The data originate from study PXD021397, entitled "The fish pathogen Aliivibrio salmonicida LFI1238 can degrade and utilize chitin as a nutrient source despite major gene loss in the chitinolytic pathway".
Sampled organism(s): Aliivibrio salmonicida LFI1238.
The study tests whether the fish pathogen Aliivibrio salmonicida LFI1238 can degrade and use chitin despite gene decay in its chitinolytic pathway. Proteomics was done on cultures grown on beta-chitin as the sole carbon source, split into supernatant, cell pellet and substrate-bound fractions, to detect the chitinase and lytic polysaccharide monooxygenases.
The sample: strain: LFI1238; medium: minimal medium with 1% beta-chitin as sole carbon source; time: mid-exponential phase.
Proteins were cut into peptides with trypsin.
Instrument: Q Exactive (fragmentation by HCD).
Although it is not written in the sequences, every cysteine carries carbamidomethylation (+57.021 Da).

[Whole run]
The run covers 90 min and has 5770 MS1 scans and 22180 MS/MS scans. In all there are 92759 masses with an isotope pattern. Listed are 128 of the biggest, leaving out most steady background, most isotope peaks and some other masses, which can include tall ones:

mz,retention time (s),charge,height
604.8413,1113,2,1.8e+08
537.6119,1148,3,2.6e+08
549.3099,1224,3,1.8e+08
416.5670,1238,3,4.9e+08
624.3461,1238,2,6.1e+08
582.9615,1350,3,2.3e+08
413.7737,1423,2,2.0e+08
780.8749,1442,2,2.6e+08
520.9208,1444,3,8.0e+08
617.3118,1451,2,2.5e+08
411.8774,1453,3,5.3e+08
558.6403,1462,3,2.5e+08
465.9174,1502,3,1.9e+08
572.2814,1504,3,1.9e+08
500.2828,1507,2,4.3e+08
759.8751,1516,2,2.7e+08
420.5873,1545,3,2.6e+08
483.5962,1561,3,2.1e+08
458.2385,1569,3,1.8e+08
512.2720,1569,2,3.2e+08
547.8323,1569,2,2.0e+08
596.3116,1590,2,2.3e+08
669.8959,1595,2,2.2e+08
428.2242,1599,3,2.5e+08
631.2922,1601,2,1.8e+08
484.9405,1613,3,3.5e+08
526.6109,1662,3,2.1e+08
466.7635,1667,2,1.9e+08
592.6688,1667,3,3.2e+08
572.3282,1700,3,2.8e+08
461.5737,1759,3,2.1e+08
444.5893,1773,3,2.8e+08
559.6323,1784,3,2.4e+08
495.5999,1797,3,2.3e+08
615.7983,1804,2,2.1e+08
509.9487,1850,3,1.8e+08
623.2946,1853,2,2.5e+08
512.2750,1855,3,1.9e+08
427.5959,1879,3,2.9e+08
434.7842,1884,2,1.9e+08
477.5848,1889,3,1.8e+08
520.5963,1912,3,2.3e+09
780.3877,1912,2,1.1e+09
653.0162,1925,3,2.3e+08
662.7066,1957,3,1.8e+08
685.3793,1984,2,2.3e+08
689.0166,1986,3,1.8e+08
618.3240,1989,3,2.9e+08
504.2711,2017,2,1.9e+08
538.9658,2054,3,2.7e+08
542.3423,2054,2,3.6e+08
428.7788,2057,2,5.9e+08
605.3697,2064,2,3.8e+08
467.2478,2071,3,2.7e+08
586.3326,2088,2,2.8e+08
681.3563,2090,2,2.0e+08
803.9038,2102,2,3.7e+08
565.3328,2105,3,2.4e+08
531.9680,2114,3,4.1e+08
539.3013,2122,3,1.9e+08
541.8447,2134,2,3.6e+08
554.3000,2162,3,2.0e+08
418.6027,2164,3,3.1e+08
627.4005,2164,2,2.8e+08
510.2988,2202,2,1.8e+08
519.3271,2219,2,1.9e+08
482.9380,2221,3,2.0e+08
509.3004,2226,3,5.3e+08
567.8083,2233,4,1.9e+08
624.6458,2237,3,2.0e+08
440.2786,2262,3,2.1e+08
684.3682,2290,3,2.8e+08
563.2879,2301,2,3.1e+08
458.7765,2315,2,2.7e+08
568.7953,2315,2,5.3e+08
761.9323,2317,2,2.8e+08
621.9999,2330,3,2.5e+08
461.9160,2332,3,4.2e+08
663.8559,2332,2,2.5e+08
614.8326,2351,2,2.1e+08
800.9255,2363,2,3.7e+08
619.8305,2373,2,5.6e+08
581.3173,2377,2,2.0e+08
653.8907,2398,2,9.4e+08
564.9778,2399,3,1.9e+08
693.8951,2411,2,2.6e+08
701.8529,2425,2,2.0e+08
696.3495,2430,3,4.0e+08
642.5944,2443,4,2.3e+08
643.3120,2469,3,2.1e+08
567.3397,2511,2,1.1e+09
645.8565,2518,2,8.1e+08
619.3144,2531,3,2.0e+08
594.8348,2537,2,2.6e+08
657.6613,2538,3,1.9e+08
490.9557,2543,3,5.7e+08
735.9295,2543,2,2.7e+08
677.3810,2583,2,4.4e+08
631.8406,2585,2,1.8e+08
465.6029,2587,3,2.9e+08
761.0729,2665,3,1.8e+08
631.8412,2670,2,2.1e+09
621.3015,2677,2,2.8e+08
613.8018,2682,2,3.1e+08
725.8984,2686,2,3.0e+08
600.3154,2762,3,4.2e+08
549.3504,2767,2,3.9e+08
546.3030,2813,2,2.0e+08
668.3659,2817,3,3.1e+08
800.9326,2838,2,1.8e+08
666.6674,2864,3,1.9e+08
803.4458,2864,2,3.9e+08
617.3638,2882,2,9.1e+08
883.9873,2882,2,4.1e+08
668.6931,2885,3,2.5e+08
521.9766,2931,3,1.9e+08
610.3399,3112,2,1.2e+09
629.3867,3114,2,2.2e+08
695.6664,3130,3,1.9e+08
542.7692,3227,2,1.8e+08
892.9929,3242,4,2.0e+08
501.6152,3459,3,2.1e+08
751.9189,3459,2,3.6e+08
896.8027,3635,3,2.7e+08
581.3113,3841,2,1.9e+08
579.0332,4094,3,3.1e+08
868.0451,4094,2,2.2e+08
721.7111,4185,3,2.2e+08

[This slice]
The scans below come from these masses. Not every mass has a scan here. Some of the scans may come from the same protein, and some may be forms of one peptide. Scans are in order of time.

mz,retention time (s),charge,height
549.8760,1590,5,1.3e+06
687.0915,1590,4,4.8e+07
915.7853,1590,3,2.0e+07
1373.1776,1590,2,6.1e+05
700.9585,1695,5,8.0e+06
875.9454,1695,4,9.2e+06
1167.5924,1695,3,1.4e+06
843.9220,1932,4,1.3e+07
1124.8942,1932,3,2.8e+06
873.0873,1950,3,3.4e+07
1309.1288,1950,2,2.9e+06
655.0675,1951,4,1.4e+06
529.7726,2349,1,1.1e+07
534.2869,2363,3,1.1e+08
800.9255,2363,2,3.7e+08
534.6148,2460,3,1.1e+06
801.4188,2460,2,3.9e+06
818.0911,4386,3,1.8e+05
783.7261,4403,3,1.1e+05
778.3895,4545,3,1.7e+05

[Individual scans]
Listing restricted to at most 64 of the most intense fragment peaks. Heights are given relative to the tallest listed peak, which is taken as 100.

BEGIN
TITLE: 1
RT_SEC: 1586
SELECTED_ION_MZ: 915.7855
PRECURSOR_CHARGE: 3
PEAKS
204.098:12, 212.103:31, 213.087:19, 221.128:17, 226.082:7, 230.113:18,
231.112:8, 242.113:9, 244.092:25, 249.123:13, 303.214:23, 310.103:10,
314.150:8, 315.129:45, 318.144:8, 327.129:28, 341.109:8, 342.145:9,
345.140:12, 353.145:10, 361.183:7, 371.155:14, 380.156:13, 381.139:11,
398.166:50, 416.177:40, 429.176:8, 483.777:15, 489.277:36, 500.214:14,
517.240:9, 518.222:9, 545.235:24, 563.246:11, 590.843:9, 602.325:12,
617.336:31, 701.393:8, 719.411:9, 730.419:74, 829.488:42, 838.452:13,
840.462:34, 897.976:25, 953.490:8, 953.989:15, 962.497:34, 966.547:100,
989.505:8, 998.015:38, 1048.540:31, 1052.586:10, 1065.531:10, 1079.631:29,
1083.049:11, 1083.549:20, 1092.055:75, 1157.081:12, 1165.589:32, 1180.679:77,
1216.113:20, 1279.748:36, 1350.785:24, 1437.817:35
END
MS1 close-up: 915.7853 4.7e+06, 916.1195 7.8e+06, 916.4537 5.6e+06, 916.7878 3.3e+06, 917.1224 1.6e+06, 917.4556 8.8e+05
What each peak is: 303.214 = y2+ +RK | 489.277 = y4+ +GE | 617.336 = y5+ +Q | 730.419 = y6+ +L | 829.488 = y7+ +V | 966.547 = y8+ +H | 483.777 = y8++ | 1079.631 = y9+ +I | 1180.679 = y10+ +T | 590.843 = y10++ | 1279.748 = y11+ +V | 1350.785 = y12+ +A | 1437.817 = y13+ +S | 719.411 = y13++ | 840.462 = y15++ +NQ | 897.976 = y16++ +D | 962.497 = y17++ +E | 998.015 = y18++ +A | 1048.540 = y19++ +T | 1092.055 = y20++ +S | 1165.589 = y21++ +F | 1216.113 = y22++ +T | 315.129 = b3+ +ADQ | 416.177 = b4+ +T | 563.246 = b5+ +F | 953.490 = y17-H2O++ | 953.989 = y17-NH3++ | 989.505 = y18-NH3++ | 1083.049 = y20-H2O++ | 1083.549 = y20-NH3++ | 1157.081 = y21-NH3++ | 398.166 = b4-H2O+ | 545.235 = b5-H2O+ | 212.103 = internal-QT-H2O | 221.128 = internal-TF-CO | 230.113 = internal-QT | 231.112 = internal-TF-H2O | 244.092 = internal-DQ | 249.123 = internal-TF | 327.129 = internal-DQT-H2O | 345.140 = internal-DQT
Proposed peptides:
#1 ADQTFSTAEDNQSAVTIHVLQGERK (99%)

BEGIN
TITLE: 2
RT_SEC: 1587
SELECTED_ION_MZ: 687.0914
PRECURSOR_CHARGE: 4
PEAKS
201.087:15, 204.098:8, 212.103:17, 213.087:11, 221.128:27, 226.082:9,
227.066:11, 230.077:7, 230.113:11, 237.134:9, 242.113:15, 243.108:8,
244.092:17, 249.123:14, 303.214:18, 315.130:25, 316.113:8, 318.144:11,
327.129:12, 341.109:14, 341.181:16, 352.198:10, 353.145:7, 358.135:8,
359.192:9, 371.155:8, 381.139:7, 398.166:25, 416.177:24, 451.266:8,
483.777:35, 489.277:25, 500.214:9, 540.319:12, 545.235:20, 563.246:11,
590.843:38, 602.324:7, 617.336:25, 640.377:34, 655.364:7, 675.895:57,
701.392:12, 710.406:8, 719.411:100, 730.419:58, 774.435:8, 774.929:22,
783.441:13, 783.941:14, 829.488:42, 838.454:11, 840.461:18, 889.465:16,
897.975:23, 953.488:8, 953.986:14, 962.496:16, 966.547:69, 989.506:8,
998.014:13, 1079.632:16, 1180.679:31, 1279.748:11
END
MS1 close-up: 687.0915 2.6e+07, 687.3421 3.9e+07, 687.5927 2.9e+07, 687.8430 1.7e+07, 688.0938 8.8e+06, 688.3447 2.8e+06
Same neutral mass as scan 1, in a different charge state and at about the same time. Recurring here: that scan's y10+, y10++, y11+, y13++, y15++, y16++, y17++ and y18++.
What each peak is: 303.214 = y2+ +RK | 489.277 = y4+ +GE | 617.336 = y5+ +Q | 730.419 = y6+ +L | 829.488 = y7+ +V | 966.547 = y8+ +H | 483.777 = y8++ | 1079.632 = y9+ +I | 540.319 = y9++ | 1180.679 = y10+ +T | 590.843 = y10++ | 1279.748 = y11+ +V | 640.377 = y11++ | 675.895 = y12++ +A | 719.411 = y13++ +S | 783.441 = y14++ +Q | 840.461 = y15++ +N | 897.975 = y16++ +D | 962.496 = y17++ +E | 998.014 = y18++ +A | 315.130 = b3+ +ADQ | 416.177 = b4+ +T | 563.246 = b5+ +F | 710.406 = y13-H2O++ | 774.435 = y14-H2O++ | 774.929 = y14-NH3++ | 889.465 = y16-NH3++ | 953.488 = y17-H2O++ | 953.986 = y17-NH3++ | 989.506 = y18-NH3++ | 398.166 = b4-H2O+ | 545.235 = b5-H2O+ | 201.087 = internal-AE | 212.103 = internal-QT-H2O | 221.128 = internal-TF-CO | 230.077 = internal-DN | 230.113 = internal-QT | 237.134 = internal-HV | 243.108 = internal-NQ | 244.092 = internal-DQ | 249.123 = internal-TF | 316.113 = internal-AED | 352.198 = internal-TIH | 358.135 = internal-DNQ | 359.192 = internal-SAVT | 451.266 = internal-VTIH | 783.941 = y14++ iso1
Proposed peptides:
#1 ADQTFSTAEDNQSAVTIHVLQGERK (99%)

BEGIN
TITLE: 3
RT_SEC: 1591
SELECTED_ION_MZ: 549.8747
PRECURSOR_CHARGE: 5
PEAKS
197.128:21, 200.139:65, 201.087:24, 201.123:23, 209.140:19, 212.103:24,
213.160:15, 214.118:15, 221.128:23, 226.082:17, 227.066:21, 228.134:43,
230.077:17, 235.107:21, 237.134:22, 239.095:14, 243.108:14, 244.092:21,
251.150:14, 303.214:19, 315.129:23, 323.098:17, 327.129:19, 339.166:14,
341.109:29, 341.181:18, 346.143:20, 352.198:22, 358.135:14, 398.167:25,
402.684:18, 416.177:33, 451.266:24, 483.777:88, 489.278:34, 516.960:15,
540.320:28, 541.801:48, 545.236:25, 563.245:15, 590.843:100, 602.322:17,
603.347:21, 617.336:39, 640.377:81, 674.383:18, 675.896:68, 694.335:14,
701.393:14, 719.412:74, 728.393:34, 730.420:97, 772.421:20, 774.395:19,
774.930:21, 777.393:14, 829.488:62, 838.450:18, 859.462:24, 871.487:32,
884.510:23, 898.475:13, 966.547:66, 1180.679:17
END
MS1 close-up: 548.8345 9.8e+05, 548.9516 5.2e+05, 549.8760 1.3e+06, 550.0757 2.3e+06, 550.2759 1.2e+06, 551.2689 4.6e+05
Same neutral mass as scan 2, in a different charge state and at about the same time. The peaks in common include scan 2's y8+, y8++, y9++, y10+, y10++, y11++, y12++ and y13++.
What each peak is: 303.214 = y2+ +RK | 489.278 = y4+ +GE | 617.336 = y5+ +Q | 730.420 = y6+ +L | 829.488 = y7+ +V | 966.547 = y8+ +H | 483.777 = y8++ | 540.320 = y9++ +I | 1180.679 = y10+ +T | 590.843 = y10++ | 640.377 = y11++ +V | 675.896 = y12++ +A | 719.412 = y13++ +S | 777.393 = y21+++ | 315.129 = b3+ +ADQ | 416.177 = b4+ +T | 563.245 = b5+ +F | 774.930 = y14-NH3++ | 398.167 = b4-H2O+ | 545.236 = b5-H2O+ | 201.087 = internal-AE | 201.123 = internal-VT | 209.140 = internal-HV-CO | 213.160 = internal-VL | 230.077 = internal-DN | 235.107 = internal-FS | 237.134 = internal-HV | 243.108 = internal-NQ | 244.092 = internal-DQ | 251.150 = internal-IH | 352.198 = internal-TIH | 358.135 = internal-DNQ | 451.266 = internal-VTIH
Proposed peptides:
#1 ADQTFSTAEDNQSAVTIHVLQGERK (99%)

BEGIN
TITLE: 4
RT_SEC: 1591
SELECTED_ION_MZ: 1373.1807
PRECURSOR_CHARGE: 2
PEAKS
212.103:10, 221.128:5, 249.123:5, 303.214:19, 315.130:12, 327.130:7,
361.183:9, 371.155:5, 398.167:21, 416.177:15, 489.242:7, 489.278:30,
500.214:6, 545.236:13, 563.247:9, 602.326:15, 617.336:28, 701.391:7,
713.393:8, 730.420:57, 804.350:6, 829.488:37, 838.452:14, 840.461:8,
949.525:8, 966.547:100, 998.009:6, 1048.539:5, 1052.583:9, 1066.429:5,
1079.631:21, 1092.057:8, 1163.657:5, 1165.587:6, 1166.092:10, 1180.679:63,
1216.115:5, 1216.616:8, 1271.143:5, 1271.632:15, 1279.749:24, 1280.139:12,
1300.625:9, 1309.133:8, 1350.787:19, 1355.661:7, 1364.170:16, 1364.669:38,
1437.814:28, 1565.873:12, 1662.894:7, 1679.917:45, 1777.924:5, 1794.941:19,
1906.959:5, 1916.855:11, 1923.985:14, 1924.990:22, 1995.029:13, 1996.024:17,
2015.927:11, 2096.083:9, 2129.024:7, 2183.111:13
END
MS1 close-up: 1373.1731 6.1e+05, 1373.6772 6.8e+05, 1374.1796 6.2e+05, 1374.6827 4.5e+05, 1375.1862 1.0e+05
Same neutral mass as scan 3, at another charge and at about the same time. Shared peaks include that scan's b5+, y2+, y4+, y5+, y6+, y7+, y8+ and y10+.
What each peak is: 303.214 = y2+ +RK | 489.278 = y4+ +GE | 617.336 = y5+ +Q | 730.420 = y6+ +L | 829.488 = y7+ +V | 966.547 = y8+ +H | 1079.631 = y9+ +I | 1180.679 = y10+ +T | 1279.749 = y11+ +V | 1350.787 = y12+ +A | 1437.814 = y13+ +S | 1565.873 = y14+ +Q | 1679.917 = y15+ +N | 840.461 = y15++ | 1794.941 = y16+ +D | 1923.985 = y17+ +E | 1995.029 = y18+ +A | 998.009 = y18++ | 2096.083 = y19+ +T | 1048.539 = y19++ | 2183.111 = y20+ +S | 1092.057 = y20++ | 1165.587 = y21++ +F | 1216.115 = y22++ +T | 1280.139 = y23++ +Q | 315.130 = b3+ +ADQ | 416.177 = b4+ +T | 563.247 = b5+ +F | 1066.429 = b10+ | 1916.855 = b18+ | 2015.927 = b19+ +V | 2129.024 = b20+ +L | 713.393 = y6-NH3+ | 949.525 = y8-NH3+ | 1163.657 = y10-NH3+ | 1662.894 = y15-NH3+ | 1777.924 = y16-NH3+ | 1906.959 = y17-NH3+ | 1271.143 = y23-H2O++ | 1271.632 = y23-NH3++ | 398.167 = b4-H2O+ | 545.236 = b5-H2O+ | 804.350 = b8-H2O+ | 1364.170 = precursor-H2O++ | 1364.669 = precursor-NH3++ | 221.128 = internal-TF-CO | 249.123 = internal-TF | 1166.092 = y21++ iso1 | 1216.616 = y22++ iso1 | 1924.990 = y17+ iso1 | 1996.024 = y18+ iso1
Proposed peptides:
#1 ADQTFSTAEDNQSAVTIHVLQGERK (99%)

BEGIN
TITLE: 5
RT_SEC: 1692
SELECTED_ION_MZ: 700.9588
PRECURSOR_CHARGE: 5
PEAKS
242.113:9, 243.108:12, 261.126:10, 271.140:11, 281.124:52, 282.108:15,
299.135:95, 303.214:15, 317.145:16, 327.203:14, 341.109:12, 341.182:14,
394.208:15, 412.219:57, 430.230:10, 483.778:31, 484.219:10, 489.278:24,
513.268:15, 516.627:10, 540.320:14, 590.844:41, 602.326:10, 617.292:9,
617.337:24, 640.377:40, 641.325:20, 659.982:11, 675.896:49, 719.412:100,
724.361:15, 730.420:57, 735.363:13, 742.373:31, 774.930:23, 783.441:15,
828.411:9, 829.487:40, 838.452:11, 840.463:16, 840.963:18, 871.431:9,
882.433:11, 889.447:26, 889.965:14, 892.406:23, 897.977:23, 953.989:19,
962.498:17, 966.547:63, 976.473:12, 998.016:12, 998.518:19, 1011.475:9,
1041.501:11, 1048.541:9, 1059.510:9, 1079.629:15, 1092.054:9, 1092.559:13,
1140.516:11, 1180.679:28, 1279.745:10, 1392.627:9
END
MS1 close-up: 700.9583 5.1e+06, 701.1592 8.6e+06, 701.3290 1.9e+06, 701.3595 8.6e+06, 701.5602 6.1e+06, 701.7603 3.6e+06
Compared with scan 4, the neutral mass is about 755.41 Da heavier. The peaks in common include that scan's y8+, y9+, y10+, y11+, y15++, y18++, y19++ and y20++.
What each peak is: 303.214 = y2+ +RK | 489.278 = y4+ +GE | 617.337 = y5+ +Q | 730.420 = y6+ +L | 829.487 = y7+ +V | 966.547 = y8+ +H | 483.778 = y8++ | 1079.629 = y9+ +I | 540.320 = y9++ | 1180.679 = y10+ +T | 590.844 = y10++ | 1279.745 = y11+ +V | 640.377 = y11++ | 675.896 = y12++ +A | 719.412 = y13++ +S | 783.441 = y14++ +Q | 840.463 = y15++ +N | 897.977 = y16++ +D | 962.498 = y17++ +E | 998.016 = y18++ +A | 1048.541 = y19++ +T | 1092.054 = y20++ +S | 317.145 = b3+ +NTT | 430.230 = b4+ +I | 774.930 = y14-NH3++ | 953.989 = y17-NH3++ | 299.135 = b3-H2O+ | 412.219 = b4-H2O+ | 243.108 = internal-NQ | 327.203 = internal-PTK | 513.268 = internal-PTKAD | 641.325 = internal-PTKADQ | 840.963 = y15++ iso1 | 998.518 = y18++ iso1 | 1092.559 = y20++ iso1
Proposed peptides:
#1 NTTIPTKADQTFSTAEDNQSAVTIHVLQGERK (99%)

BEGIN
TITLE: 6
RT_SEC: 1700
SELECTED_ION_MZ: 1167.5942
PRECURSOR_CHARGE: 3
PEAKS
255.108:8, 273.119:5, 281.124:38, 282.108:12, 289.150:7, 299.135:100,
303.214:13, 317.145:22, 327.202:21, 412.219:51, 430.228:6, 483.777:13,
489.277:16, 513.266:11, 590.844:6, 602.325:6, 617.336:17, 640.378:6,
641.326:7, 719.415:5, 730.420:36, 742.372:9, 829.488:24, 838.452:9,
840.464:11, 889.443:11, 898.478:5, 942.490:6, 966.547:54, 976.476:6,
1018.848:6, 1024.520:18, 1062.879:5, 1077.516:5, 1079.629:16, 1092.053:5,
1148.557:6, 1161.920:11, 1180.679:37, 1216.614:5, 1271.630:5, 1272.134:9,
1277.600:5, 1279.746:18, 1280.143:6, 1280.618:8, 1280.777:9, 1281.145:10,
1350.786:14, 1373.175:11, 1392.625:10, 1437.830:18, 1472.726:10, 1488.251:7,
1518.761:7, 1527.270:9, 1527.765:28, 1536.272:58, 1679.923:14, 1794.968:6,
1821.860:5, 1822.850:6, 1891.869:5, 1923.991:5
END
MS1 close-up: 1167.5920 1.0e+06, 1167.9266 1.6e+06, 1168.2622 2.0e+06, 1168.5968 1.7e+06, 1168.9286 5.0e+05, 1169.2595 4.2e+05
The same neutral mass as scan 5, in a different charge state and at about the same time. Shared peaks include that scan's y9+, y10+, y10++, y11+, y11++, y13++, y15++ and y20++.
What each peak is: 303.214 = y2+ +RK | 489.277 = y4+ +GE | 617.336 = y5+ +Q | 730.420 = y6+ +L | 829.488 = y7+ +V | 966.547 = y8+ +H | 483.777 = y8++ | 1079.629 = y9+ +I | 1180.679 = y10+ +T | 590.844 = y10++ | 1279.746 = y11+ +V | 640.378 = y11++ | 1350.786 = y12+ +A | 719.415 = y13++ +S | 1679.923 = y15+ +NQ | 840.464 = y15++ | 1923.991 = y17+ +ED | 1092.053 = y20++ +STA | 1280.143 = y23++ +QTF | 1373.175 = y25++ +AD | 1536.272 = y28++ +PTK | 317.145 = b3+ +NTT | 430.228 = b4+ +I | 942.490 = b9+ | 1821.860 = b17+ | 1271.630 = y23-NH3++ | 1527.270 = y28-H2O++ | 1527.765 = y28-NH3++ | 299.135 = b3-H2O+ | 412.219 = b4-H2O+ | 289.150 = a3+ | 1161.920 = precursor-NH3+++ | 327.202 = internal-PTK | 513.266 = internal-PTKAD | 641.326 = internal-PTKADQ | 1272.134 = y23-NH3++ iso1 | 1822.850 = b17+ iso1
Proposed peptides:
#1 NTTIPTKADQTFSTAEDNQSAVTIHVLQGERK (99%)

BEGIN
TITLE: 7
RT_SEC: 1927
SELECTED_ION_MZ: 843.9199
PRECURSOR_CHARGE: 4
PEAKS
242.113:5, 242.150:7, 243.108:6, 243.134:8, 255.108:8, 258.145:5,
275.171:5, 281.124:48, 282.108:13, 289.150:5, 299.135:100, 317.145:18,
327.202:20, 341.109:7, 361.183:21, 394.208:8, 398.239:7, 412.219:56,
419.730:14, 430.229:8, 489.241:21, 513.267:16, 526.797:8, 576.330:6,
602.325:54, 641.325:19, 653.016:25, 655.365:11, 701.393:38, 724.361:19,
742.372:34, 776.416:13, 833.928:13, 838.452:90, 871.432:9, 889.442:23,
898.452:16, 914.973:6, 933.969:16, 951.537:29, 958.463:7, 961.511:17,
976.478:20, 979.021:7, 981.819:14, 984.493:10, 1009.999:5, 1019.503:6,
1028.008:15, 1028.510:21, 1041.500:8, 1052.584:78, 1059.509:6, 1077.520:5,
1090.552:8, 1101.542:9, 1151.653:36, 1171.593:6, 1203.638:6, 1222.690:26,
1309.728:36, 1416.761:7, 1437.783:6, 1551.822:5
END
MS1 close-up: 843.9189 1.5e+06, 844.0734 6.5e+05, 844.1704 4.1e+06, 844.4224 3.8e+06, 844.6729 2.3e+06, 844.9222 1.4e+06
Against scan 5, this peptide measures about 128.11 Da lighter. The peaks in common include that scan's b3+ and b4+. Shifted by that mass, divided by the ion's charge: scan 5's y5+ to 489.241 (y4+ here), y6+ to 602.325 (y5+ here), y7+ to 701.393 (y6+ here), y8+ to 838.452 (y7+ here), y8++ to 419.730 (y7++ here).
What each peak is: 361.183 = y3+ +GER | 489.241 = y4+ +Q | 602.325 = y5+ +L | 701.393 = y6+ +V | 838.452 = y7+ +H | 419.730 = y7++ | 951.537 = y8+ +I | 1052.584 = y9+ +T | 526.797 = y9++ | 1151.653 = y10+ +V | 576.330 = y10++ | 1222.690 = y11+ +A | 1309.728 = y12+ +S | 655.365 = y12++ | 1437.783 = y13+ +Q | 1551.822 = y14+ +N | 776.416 = y14++ | 833.928 = y15++ +D | 898.452 = y16++ +E | 933.969 = y17++ +A | 984.493 = y18++ +T | 1028.008 = y19++ +S | 1101.542 = y20++ +F | 981.819 = y27+++ | 317.145 = b3+ +NTT | 430.229 = b4+ +I | 1171.593 = b11+ | 889.442 = y16-H2O++ | 299.135 = b3-H2O+ | 412.219 = b4-H2O+ | 289.150 = a3+ | 242.150 = internal-LQ | 243.108 = internal-NQ | 258.145 = internal-SAV | 327.202 = internal-PTK | 398.239 = internal-PTKA | 513.267 = internal-PTKAD | 641.325 = internal-PTKADQ | 1028.510 = y19++ iso1
Proposed peptides:
#1 NTTIPTKADQTFSTAEDNQSAVTIHVLQGER (99%)

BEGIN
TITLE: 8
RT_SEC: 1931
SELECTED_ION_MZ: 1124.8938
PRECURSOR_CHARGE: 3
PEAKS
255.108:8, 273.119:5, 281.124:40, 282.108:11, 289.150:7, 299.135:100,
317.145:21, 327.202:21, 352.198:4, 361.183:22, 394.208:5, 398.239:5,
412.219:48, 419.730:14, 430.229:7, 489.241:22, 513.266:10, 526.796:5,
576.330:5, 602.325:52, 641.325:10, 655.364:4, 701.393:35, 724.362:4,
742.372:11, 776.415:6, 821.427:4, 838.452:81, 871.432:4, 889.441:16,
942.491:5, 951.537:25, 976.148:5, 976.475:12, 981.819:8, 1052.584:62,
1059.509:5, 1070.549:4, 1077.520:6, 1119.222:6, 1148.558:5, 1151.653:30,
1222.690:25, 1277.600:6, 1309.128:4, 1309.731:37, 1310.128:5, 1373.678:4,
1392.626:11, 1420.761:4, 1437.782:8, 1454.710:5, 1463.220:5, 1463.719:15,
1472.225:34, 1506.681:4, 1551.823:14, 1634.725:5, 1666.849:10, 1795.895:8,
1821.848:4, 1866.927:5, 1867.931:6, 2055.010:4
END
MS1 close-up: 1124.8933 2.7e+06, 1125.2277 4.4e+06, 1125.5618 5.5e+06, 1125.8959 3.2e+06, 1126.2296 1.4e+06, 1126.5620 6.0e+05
Same neutral mass as scan 7, in a different charge state and at about the same time. Recurring here: scan 7's y10+, y10++, y11+, y12+, y12++, y13+, y14+ and y14++.
What each peak is: 361.183 = y3+ +GER | 489.241 = y4+ +Q | 602.325 = y5+ +L | 701.393 = y6+ +V | 838.452 = y7+ +H | 419.730 = y7++ | 951.537 = y8+ +I | 1052.584 = y9+ +T | 526.796 = y9++ | 1151.653 = y10+ +V | 576.330 = y10++ | 1222.690 = y11+ +A | 1309.731 = y12+ +S | 655.364 = y12++ | 1437.782 = y13+ +Q | 1551.823 = y14+ +N | 776.415 = y14++ | 1666.849 = y15+ +D | 1795.895 = y16+ +E | 1866.927 = y17+ +A | 2055.010 = y19+ +ST | 1309.128 = y24++ | 1472.225 = y27++ +PTK | 317.145 = b3+ +NTT | 430.229 = b4+ +I | 942.491 = b9+ | 1070.549 = b10+ +Q | 1821.848 = b17+ | 821.427 = y7-NH3+ | 1420.761 = y13-NH3+ | 889.441 = y16-H2O++ | 1463.220 = y27-H2O++ | 1463.719 = y27-NH3++ | 299.135 = b3-H2O+ | 412.219 = b4-H2O+ | 289.150 = a3+ | 1119.222 = precursor-NH3+++ | 327.202 = internal-PTK | 352.198 = internal-TIH | 398.239 = internal-PTKA | 513.266 = internal-PTKAD | 641.325 = internal-PTKADQ | 1867.931 = y17+ iso1
Proposed peptides:
#1 NTTIPTKADQTFSTAEDNQSAVTIHVLQGER (99%)

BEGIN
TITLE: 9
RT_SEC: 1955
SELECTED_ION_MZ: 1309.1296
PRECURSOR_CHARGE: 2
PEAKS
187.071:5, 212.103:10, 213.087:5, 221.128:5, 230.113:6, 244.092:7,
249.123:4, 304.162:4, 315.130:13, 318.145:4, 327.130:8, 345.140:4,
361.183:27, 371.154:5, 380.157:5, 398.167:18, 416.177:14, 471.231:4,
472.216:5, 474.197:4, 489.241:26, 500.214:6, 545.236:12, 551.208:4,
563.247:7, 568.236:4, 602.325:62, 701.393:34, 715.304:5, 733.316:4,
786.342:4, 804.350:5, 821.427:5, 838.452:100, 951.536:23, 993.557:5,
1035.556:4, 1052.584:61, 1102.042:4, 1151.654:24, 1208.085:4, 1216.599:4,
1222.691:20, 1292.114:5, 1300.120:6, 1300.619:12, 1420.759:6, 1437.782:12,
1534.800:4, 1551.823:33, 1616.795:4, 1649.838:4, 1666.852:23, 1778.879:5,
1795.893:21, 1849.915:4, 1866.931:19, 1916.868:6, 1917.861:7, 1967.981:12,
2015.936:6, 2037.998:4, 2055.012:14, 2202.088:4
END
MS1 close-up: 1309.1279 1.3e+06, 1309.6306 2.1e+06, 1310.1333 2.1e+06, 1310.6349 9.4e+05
Against scan 1, the neutral mass is about 128.09 Da lighter. Recurring here: that scan's b3+, b4+ and b5+. Moved by the same mass: scan 1's y4+ to 361.183 (y3+ here), y5+ to 489.241 (y4+ here), y6+ to 602.325 (y5+ here), y7+ to 701.393 (y6+ here), y8+ to 838.452 (y7+ here).
What each peak is: 304.162 = y2+ +ER | 361.183 = y3+ +G | 489.241 = y4+ +Q | 602.325 = y5+ +L | 701.393 = y6+ +V | 838.452 = y7+ +H | 951.536 = y8+ +I | 1052.584 = y9+ +T | 1151.654 = y10+ +V | 1222.691 = y11+ +A | 1437.782 = y13+ +QS | 1551.823 = y14+ +N | 1666.852 = y15+ +D | 1795.893 = y16+ +E | 1866.931 = y17+ +A | 1967.981 = y18+ +T | 2055.012 = y19+ +S | 2202.088 = y20+ +F | 187.071 = b2+ +AD | 315.130 = b3+ +Q | 416.177 = b4+ +T | 563.247 = b5+ +F | 1916.868 = b18+ | 2015.936 = b19+ +V | 471.231 = y4-H2O+ | 472.216 = y4-NH3+ | 821.427 = y7-NH3+ | 1035.556 = y9-NH3+ | 1420.759 = y13-NH3+ | 1534.800 = y14-NH3+ | 1649.838 = y15-NH3+ | 1778.879 = y16-NH3+ | 1849.915 = y17-NH3+ | 2037.998 = y19-NH3+ | 398.167 = b4-H2O+ | 545.236 = b5-H2O+ | 733.316 = b7-H2O+ | 804.350 = b8-H2O+ | 1300.120 = precursor-H2O++ | 1300.619 = precursor-NH3++ | 212.103 = internal-QT-H2O | 221.128 = internal-TF-CO | 230.113 = internal-QT | 244.092 = internal-DQ | 249.123 = internal-TF | 327.130 = internal-DQT-H2O | 345.140 = internal-DQT | 1917.861 = b18+ iso1
Proposed peptides:
#1 ADQTFSTAEDNQSAVTIHVLQGER (99%)

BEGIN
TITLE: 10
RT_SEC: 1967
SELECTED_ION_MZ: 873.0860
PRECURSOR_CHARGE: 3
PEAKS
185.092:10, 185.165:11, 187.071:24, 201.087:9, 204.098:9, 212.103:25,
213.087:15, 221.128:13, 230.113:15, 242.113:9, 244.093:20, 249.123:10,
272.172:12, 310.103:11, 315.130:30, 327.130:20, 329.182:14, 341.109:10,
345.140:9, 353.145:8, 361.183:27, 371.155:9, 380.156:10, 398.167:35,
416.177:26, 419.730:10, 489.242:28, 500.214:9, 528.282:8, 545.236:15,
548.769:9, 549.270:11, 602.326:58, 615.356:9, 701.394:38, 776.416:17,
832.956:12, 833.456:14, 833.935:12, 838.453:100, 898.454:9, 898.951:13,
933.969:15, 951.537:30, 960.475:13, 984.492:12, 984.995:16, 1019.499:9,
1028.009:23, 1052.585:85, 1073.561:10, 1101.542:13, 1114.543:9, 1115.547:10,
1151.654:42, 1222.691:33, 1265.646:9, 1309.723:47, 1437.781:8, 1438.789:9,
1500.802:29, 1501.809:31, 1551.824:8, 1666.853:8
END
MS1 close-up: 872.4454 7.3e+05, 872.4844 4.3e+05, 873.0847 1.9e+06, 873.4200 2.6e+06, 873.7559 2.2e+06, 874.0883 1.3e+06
The same neutral mass as scan 9, in a different charge state and at about the same time. The peaks in common include that scan's y7+, y8+, y9+, y10+, y11+, y13+, y14+ and y15+.
What each peak is: 361.183 = y3+ +GER | 489.242 = y4+ +Q | 602.326 = y5+ +L | 701.394 = y6+ +V | 838.453 = y7+ +H | 419.730 = y7++ | 951.537 = y8+ +I | 1052.585 = y9+ +T | 1151.654 = y10+ +V | 1222.691 = y11+ +A | 1309.723 = y12+ +S | 1437.781 = y13+ +Q | 1551.824 = y14+ +N | 776.416 = y14++ | 1666.853 = y15+ +D | 833.935 = y15++ | 898.454 = y16++ +E | 933.969 = y17++ +A | 984.492 = y18++ +T | 1028.009 = y19++ +S | 1101.542 = y20++ +F | 187.071 = b2+ +AD | 315.130 = b3+ +Q | 416.177 = b4+ +T | 1019.499 = y19-NH3++ | 398.167 = b4-H2O+ | 545.236 = b5-H2O+ | 201.087 = internal-AE | 212.103 = internal-QT-H2O | 221.128 = internal-TF-CO | 230.113 = internal-QT | 244.093 = internal-DQ | 249.123 = internal-TF | 327.130 = internal-DQT-H2O | 345.140 = internal-DQT | 898.951 = y16++ iso1 | 984.995 = y18++ iso1 | 1438.789 = y13+ iso1
Proposed peptides:
#1 ADQTFSTAEDNQSAVTIHVLQGER (99%)

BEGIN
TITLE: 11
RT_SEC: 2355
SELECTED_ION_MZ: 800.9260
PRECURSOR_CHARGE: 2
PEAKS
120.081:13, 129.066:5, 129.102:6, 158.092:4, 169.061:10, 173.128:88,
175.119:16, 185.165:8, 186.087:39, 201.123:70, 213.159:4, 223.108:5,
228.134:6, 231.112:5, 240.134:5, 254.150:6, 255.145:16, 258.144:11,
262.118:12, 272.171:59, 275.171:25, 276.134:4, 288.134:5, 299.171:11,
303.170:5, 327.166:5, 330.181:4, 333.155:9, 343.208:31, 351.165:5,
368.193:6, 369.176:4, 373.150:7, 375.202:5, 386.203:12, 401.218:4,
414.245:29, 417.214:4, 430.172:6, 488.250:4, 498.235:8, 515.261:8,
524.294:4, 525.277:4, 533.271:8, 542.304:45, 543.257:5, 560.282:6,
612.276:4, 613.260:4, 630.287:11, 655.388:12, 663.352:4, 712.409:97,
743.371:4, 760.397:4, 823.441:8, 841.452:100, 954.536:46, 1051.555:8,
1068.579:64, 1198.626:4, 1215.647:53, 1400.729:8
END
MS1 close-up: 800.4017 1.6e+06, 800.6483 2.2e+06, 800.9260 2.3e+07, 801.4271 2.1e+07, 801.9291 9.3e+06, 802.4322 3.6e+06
What each peak is: 175.119 = y1+ +R | 272.171 = y2+ +P | 343.208 = y3+ +A | 414.245 = y4+ +A | 542.304 = y5+ +Q | 655.388 = y6+ +I | 712.409 = y7+ +G | 841.452 = y8+ +E | 954.536 = y9+ +L | 1068.579 = y10+ +N | 1215.647 = y11+ +F | 1400.729 = y13+ +GQ | 201.123 = b2+ +SL | 258.144 = b3+ +G | 386.203 = b4+ +Q | 533.271 = b5+ +F | 760.397 = b7+ +NL | 158.092 = y1-NH3+ | 255.145 = y2-NH3+ | 525.277 = y5-NH3+ | 823.441 = y8-H2O+ | 1051.555 = y10-NH3+ | 1198.626 = y11-NH3+ | 663.352 = y12-H2O++ | 240.134 = b3-H2O+ | 368.193 = b4-H2O+ | 369.176 = b4-NH3+ | 515.261 = b5-H2O+ | 630.287 = b6-NH3+ | 743.371 = b7-NH3+ | 173.128 = a2+ | 186.087 = internal-GQ | 228.134 = internal-NL | 262.118 = internal-FN | 276.134 = internal-QF | 299.171 = internal-LGQ | 333.155 = internal-GQF | 375.202 = internal-FNL | 120.081 = imm. F
Proposed peptides:
#1 SLGQFNLEGIQAAPR (99%)

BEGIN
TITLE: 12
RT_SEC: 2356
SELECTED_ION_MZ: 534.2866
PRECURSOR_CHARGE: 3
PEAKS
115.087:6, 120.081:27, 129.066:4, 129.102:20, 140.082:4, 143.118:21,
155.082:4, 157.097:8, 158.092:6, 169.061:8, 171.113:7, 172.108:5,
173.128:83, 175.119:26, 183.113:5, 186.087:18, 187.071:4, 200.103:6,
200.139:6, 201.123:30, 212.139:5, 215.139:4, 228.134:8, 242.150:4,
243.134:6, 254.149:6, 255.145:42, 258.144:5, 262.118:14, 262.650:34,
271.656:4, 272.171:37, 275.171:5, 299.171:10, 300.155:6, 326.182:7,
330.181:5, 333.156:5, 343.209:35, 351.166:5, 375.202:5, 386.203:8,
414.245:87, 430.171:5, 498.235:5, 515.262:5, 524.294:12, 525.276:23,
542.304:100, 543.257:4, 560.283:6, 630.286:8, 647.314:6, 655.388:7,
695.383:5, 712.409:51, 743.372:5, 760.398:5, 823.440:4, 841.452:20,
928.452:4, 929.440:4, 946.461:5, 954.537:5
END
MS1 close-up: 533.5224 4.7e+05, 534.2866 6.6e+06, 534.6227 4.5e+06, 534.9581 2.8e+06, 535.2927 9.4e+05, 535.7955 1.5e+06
The same neutral mass as scan 11, at another charge and at about the same time. Recurring here: that scan's y2+, y3+, y4+, y5+, y6+, y7+, y8+ and y9+.
What each peak is: 175.119 = y1+ +R | 272.171 = y2+ +P | 343.209 = y3+ +A | 172.108 = y3++ | 414.245 = y4+ +A | 542.304 = y5+ +Q | 271.656 = y5++ | 655.388 = y6+ +I | 712.409 = y7+ +G | 841.452 = y8+ +E | 954.537 = y9+ +L | 201.123 = b2+ +SL | 258.144 = b3+ +G | 386.203 = b4+ +Q | 647.314 = b6+ +FN | 760.398 = b7+ +L | 946.461 = b9+ +EG | 158.092 = y1-NH3+ | 255.145 = y2-NH3+ | 326.182 = y3-NH3+ | 525.276 = y5-NH3+ | 695.383 = y7-NH3+ | 823.440 = y8-H2O+ | 183.113 = b2-H2O+ | 515.262 = b5-H2O+ | 630.286 = b6-NH3+ | 743.372 = b7-NH3+ | 928.452 = b9-H2O+ | 929.440 = b9-NH3+ | 173.128 = a2+ | 143.118 = internal-LG-CO | 169.061 = internal-EG-H2O | 171.113 = internal-LG | 186.087 = internal-GQ | 187.071 = internal-EG | 200.103 = internal-QA | 200.139 = internal-NL-CO | 215.139 = internal-LE-CO | 228.134 = internal-NL | 242.150 = internal-IQ | 243.134 = internal-LE | 262.118 = internal-FN | 299.171 = internal-LGQ | 300.155 = internal-LEG | 333.156 = internal-GQF | 375.202 = internal-FNL | 120.081 = imm. F
Proposed peptides:
#1 SLGQFNLEGIQAAPR (99%)

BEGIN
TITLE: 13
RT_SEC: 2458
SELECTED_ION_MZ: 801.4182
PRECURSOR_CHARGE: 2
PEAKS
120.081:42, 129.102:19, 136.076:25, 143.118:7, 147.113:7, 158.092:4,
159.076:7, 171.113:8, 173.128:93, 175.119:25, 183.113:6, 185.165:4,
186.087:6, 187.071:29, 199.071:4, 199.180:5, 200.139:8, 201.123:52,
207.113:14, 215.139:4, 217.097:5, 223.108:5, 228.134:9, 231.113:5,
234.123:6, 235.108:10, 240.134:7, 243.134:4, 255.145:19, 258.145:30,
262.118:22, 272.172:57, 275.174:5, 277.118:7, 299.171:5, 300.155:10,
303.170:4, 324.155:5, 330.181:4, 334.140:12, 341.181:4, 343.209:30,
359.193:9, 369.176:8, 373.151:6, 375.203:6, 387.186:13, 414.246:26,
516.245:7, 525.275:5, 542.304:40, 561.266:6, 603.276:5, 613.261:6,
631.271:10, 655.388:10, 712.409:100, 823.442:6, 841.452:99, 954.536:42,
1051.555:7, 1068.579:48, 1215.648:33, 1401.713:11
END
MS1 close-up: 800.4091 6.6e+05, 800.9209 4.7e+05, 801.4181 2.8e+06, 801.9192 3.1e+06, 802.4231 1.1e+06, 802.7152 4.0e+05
Compared with scan 12, the neutral mass is about 0.98 Da heavier. Recurring here: scan 12's y2+, y3+, y4+, y5+, y6+, y7+, y8+ and y9+. Moved by the same mass: that scan's b4+ to 387.186.
What each peak is: 175.119 = y1+ +R | 272.172 = y2+ +P | 343.209 = y3+ +A | 414.246 = y4+ +A | 542.304 = y5+ +Q | 655.388 = y6+ +I | 712.409 = y7+ +G | 841.452 = y8+ +E | 954.536 = y9+ +L | 1068.579 = y10+ +N | 1215.648 = y11+ +F | 1401.713 = y13+ +GQ[Deamidated] | 201.123 = b2+ +SL | 258.145 = b3+ +G | 387.186 = b4+ +Q[Deamidated] | 158.092 = y1-NH3+ | 255.145 = y2-NH3+ | 525.275 = y5-NH3+ | 823.442 = y8-H2O+ | 1051.555 = y10-NH3+ | 183.113 = b2-H2O+ | 240.134 = b3-H2O+ | 369.176 = b4-H2O+ | 516.245 = b5-H2O+ | 631.271 = b6-NH3+ | 173.128 = a2+ | 359.193 = a4+ | 143.118 = internal-LG-CO | 159.076 = internal-GQ[Deamidated]-CO | 171.113 = internal-LG | 187.071 = internal-GQ[Deamidated] | 200.139 = internal-NL-CO | 215.139 = internal-LE-CO | 228.134 = internal-NL | 234.123 = internal-FN-CO | 243.134 = internal-LE | 262.118 = internal-FN | 277.118 = internal-Q[Deamidated]F | 299.171 = internal-GIQ | 300.155 = internal-LGQ[Deamidated] | 334.140 = internal-GQ[Deamidated]F | 375.203 = internal-FNL | 120.081 = imm. F
Proposed peptides:
#1 SLGQ[Deamidated]FNLEGIQAAPR (99%)

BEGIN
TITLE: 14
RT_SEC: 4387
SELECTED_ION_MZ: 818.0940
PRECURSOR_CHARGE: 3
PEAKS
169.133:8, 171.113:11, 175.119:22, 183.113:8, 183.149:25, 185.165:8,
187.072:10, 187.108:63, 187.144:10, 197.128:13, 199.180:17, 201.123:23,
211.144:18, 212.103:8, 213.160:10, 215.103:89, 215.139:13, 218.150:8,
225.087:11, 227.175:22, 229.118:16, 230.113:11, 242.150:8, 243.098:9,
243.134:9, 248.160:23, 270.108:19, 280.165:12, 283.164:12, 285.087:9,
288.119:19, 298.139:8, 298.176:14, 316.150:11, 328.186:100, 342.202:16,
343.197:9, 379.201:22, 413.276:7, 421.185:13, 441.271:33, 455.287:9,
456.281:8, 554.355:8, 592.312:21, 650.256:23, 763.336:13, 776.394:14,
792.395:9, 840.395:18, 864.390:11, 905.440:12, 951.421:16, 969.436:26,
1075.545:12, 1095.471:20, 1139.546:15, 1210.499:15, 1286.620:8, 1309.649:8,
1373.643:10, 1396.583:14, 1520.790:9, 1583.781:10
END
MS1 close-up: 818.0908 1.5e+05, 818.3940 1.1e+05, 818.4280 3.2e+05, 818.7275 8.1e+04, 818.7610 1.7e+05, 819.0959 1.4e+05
What each peak is: 248.160 = y2+ +TK | 379.201 = y3+ +M | 592.312 = y6+ +GGV | 840.395 = y8+ +TM[Oxidation] | 969.436 = y9+ +E | 1139.546 = y11+ +GI | 1286.620 = y12+ +F | 1373.643 = y13+ +S | 1583.781 = y15+ +PL | 792.395 = y15++ | 215.103 = b2+ +DV | 328.186 = b3+ +L | 441.271 = b4+ +L | 554.355 = b5+ +L | 776.394 = y8-CH4SO+ | 905.440 = y9-CH4SO+ | 951.421 = y9-H2O+ | 1075.545 = y11-CH4SO+ | 1309.649 = y13-CH4SO+ | 187.108 = a2+ | 413.276 = a4+ | 171.113 = internal-GI | 183.113 = internal-VT-H2O | 183.149 = internal-PL-CO | 185.165 = internal-VL-CO | 199.180 = internal-LL-CO | 201.123 = internal-VT | 211.144 = internal-PL | 213.160 = internal-VL | 215.139 = internal-IE-CO | 227.175 = internal-LL | 229.118 = internal-LD | 243.134 = internal-IE | 280.165 = internal-VTP-H2O | 298.139 = internal-DVT-H2O | 298.176 = internal-VTP | 316.150 = internal-DVT | 342.202 = internal-LLD | 455.287 = internal-LLLD
Proposed peptides:
#1 DVLLLDVTPLSFGIETM[Oxidation]GGVMTK (99%)
Probably co-isolated: DATLSLTQLIWDGSSTINDMDR [z=3] - 175.119 = y1+ | 187.072 = b2+ | 288.119 = b3+ | 421.185 = y3+ | 650.256 = y5+ | 763.336 = y6+ | 864.390 = y7+ | 1095.471 = y10+ | 1210.499 = y11+ | 1396.583 = y12+

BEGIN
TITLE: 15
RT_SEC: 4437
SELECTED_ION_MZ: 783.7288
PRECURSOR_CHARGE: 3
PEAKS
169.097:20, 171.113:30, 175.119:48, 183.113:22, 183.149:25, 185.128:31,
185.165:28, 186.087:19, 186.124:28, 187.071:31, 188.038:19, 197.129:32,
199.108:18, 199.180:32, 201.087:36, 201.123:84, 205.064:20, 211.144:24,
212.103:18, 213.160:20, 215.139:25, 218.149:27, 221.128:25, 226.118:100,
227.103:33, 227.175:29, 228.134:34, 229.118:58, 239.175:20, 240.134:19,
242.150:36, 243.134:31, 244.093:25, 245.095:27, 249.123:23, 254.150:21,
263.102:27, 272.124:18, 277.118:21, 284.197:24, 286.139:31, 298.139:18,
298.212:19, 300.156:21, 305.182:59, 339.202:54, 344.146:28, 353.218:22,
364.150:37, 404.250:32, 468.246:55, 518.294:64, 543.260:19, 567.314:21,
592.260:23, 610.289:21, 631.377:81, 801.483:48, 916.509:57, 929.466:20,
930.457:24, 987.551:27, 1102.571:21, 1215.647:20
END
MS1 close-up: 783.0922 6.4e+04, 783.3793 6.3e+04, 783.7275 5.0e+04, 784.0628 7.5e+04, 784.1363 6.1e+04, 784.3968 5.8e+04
What each peak is: 218.149 = y2+ +AK | 305.182 = y3+ +S | 404.250 = y4+ +V | 518.294 = y5+ +N | 631.377 = y6+ +L | 801.483 = y8+ +GI | 916.509 = y9+ +D | 987.551 = y10+ +A | 1102.571 = y11+ +D | 1215.647 = y12+ +L | 205.064 = b2+ +GM[Oxidation] | 543.260 = b5+ +PQI | 201.123 = y2-NH3+ | 244.093 = internal-ADG | 284.197 = internal-GIL | 286.139 = internal-DGI | 300.156 = internal-LDA | 339.202 = internal-PQI | 344.146 = internal-DLD | 364.150 = internal-TFD | 468.246 = internal-PQIE | 567.314 = internal-PQIEV
Proposed peptides:
#1 GM[Oxidation]PQIEVTFDLDADGILNVSAK (99%)

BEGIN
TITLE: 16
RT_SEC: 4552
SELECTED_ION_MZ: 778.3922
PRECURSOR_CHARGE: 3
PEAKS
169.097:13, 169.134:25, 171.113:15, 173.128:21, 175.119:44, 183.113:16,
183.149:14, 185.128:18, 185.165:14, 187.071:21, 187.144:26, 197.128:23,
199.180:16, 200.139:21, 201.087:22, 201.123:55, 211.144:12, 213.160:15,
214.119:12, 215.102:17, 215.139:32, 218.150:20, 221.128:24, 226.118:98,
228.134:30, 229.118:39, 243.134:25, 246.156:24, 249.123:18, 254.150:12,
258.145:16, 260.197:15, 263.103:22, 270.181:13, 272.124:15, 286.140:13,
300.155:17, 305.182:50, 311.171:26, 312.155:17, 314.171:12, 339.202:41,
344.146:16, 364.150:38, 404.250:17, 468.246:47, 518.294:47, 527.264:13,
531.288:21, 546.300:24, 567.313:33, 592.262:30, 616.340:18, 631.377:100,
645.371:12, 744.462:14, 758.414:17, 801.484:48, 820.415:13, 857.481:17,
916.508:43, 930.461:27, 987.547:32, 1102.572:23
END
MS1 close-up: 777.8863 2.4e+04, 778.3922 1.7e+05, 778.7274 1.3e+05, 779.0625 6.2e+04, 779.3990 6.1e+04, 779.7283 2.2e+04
Compared with scan 15, this peptide measures about 16.01 Da lighter. Shared peaks include scan 15's y3+, y4+, y5+, y6+, y8+, y9+, y10+ and y11+.
What each peak is: 218.150 = y2+ +AK | 305.182 = y3+ +S | 404.250 = y4+ +V | 518.294 = y5+ +N | 631.377 = y6+ +L | 744.462 = y7+ +I | 801.484 = y8+ +G | 916.508 = y9+ +D | 987.547 = y10+ +A | 1102.572 = y11+ +D | 527.264 = b5+ | 200.139 = y2-H2O+ | 201.123 = y2-NH3+ | 258.145 = internal-VSA | 286.140 = internal-DGI | 300.155 = internal-LDA | 339.202 = internal-PQI | 344.146 = internal-DLD | 364.150 = internal-TFD | 468.246 = internal-PQIE | 567.313 = internal-PQIEV
Proposed peptides:
#1 GMPQIEVTFDLDADGILNVSAK (99%)

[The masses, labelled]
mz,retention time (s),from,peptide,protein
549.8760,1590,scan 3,ADQTFSTAEDNQSAVTIHVLQGERK,dnaK
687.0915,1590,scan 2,ADQTFSTAEDNQSAVTIHVLQGERK,dnaK
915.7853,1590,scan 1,ADQTFSTAEDNQSAVTIHVLQGERK,dnaK
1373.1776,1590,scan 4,ADQTFSTAEDNQSAVTIHVLQGERK,dnaK
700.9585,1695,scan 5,NTTIPTKADQTFSTAEDNQSAVTIHVLQGERK,dnaK
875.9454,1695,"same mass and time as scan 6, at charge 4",NTTIPTKADQTFSTAEDNQSAVTIHVLQGERK,dnaK
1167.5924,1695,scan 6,NTTIPTKADQTFSTAEDNQSAVTIHVLQGERK,dnaK
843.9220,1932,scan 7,NTTIPTKADQTFSTAEDNQSAVTIHVLQGER,dnaK
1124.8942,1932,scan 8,NTTIPTKADQTFSTAEDNQSAVTIHVLQGER,dnaK
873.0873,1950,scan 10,ADQTFSTAEDNQSAVTIHVLQGER,dnaK
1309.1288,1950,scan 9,ADQTFSTAEDNQSAVTIHVLQGER,dnaK
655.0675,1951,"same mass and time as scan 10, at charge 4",ADQTFSTAEDNQSAVTIHVLQGER,dnaK
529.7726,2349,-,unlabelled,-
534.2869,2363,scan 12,SLGQFNLEGIQAAPR,dnaK
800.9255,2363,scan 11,SLGQFNLEGIQAAPR,dnaK
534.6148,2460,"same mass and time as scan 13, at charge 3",SLGQ[Deamidated]FNLEGIQAAPR,dnaK
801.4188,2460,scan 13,SLGQ[Deamidated]FNLEGIQAAPR,dnaK
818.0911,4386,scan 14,DVLLLDVTPLSFGIETM[Oxidation]GGVMTK,dnaK
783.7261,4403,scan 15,GM[Oxidation]PQIEVTFDLDADGILNVSAK,dnaK
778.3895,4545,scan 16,GMPQIEVTFDLDADGILNVSAK,dnaK

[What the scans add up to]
- Scans 1, 2, 3, 4, 5, 6, 7, 8, 9, 10, 11, 12, 13, 14, 15 and 16: 7 peptides of Chaperone protein DnaK (dnaK, B6EKA1). These scans cover residues 387-409, 414-445 and 452-488 of its 633 residues.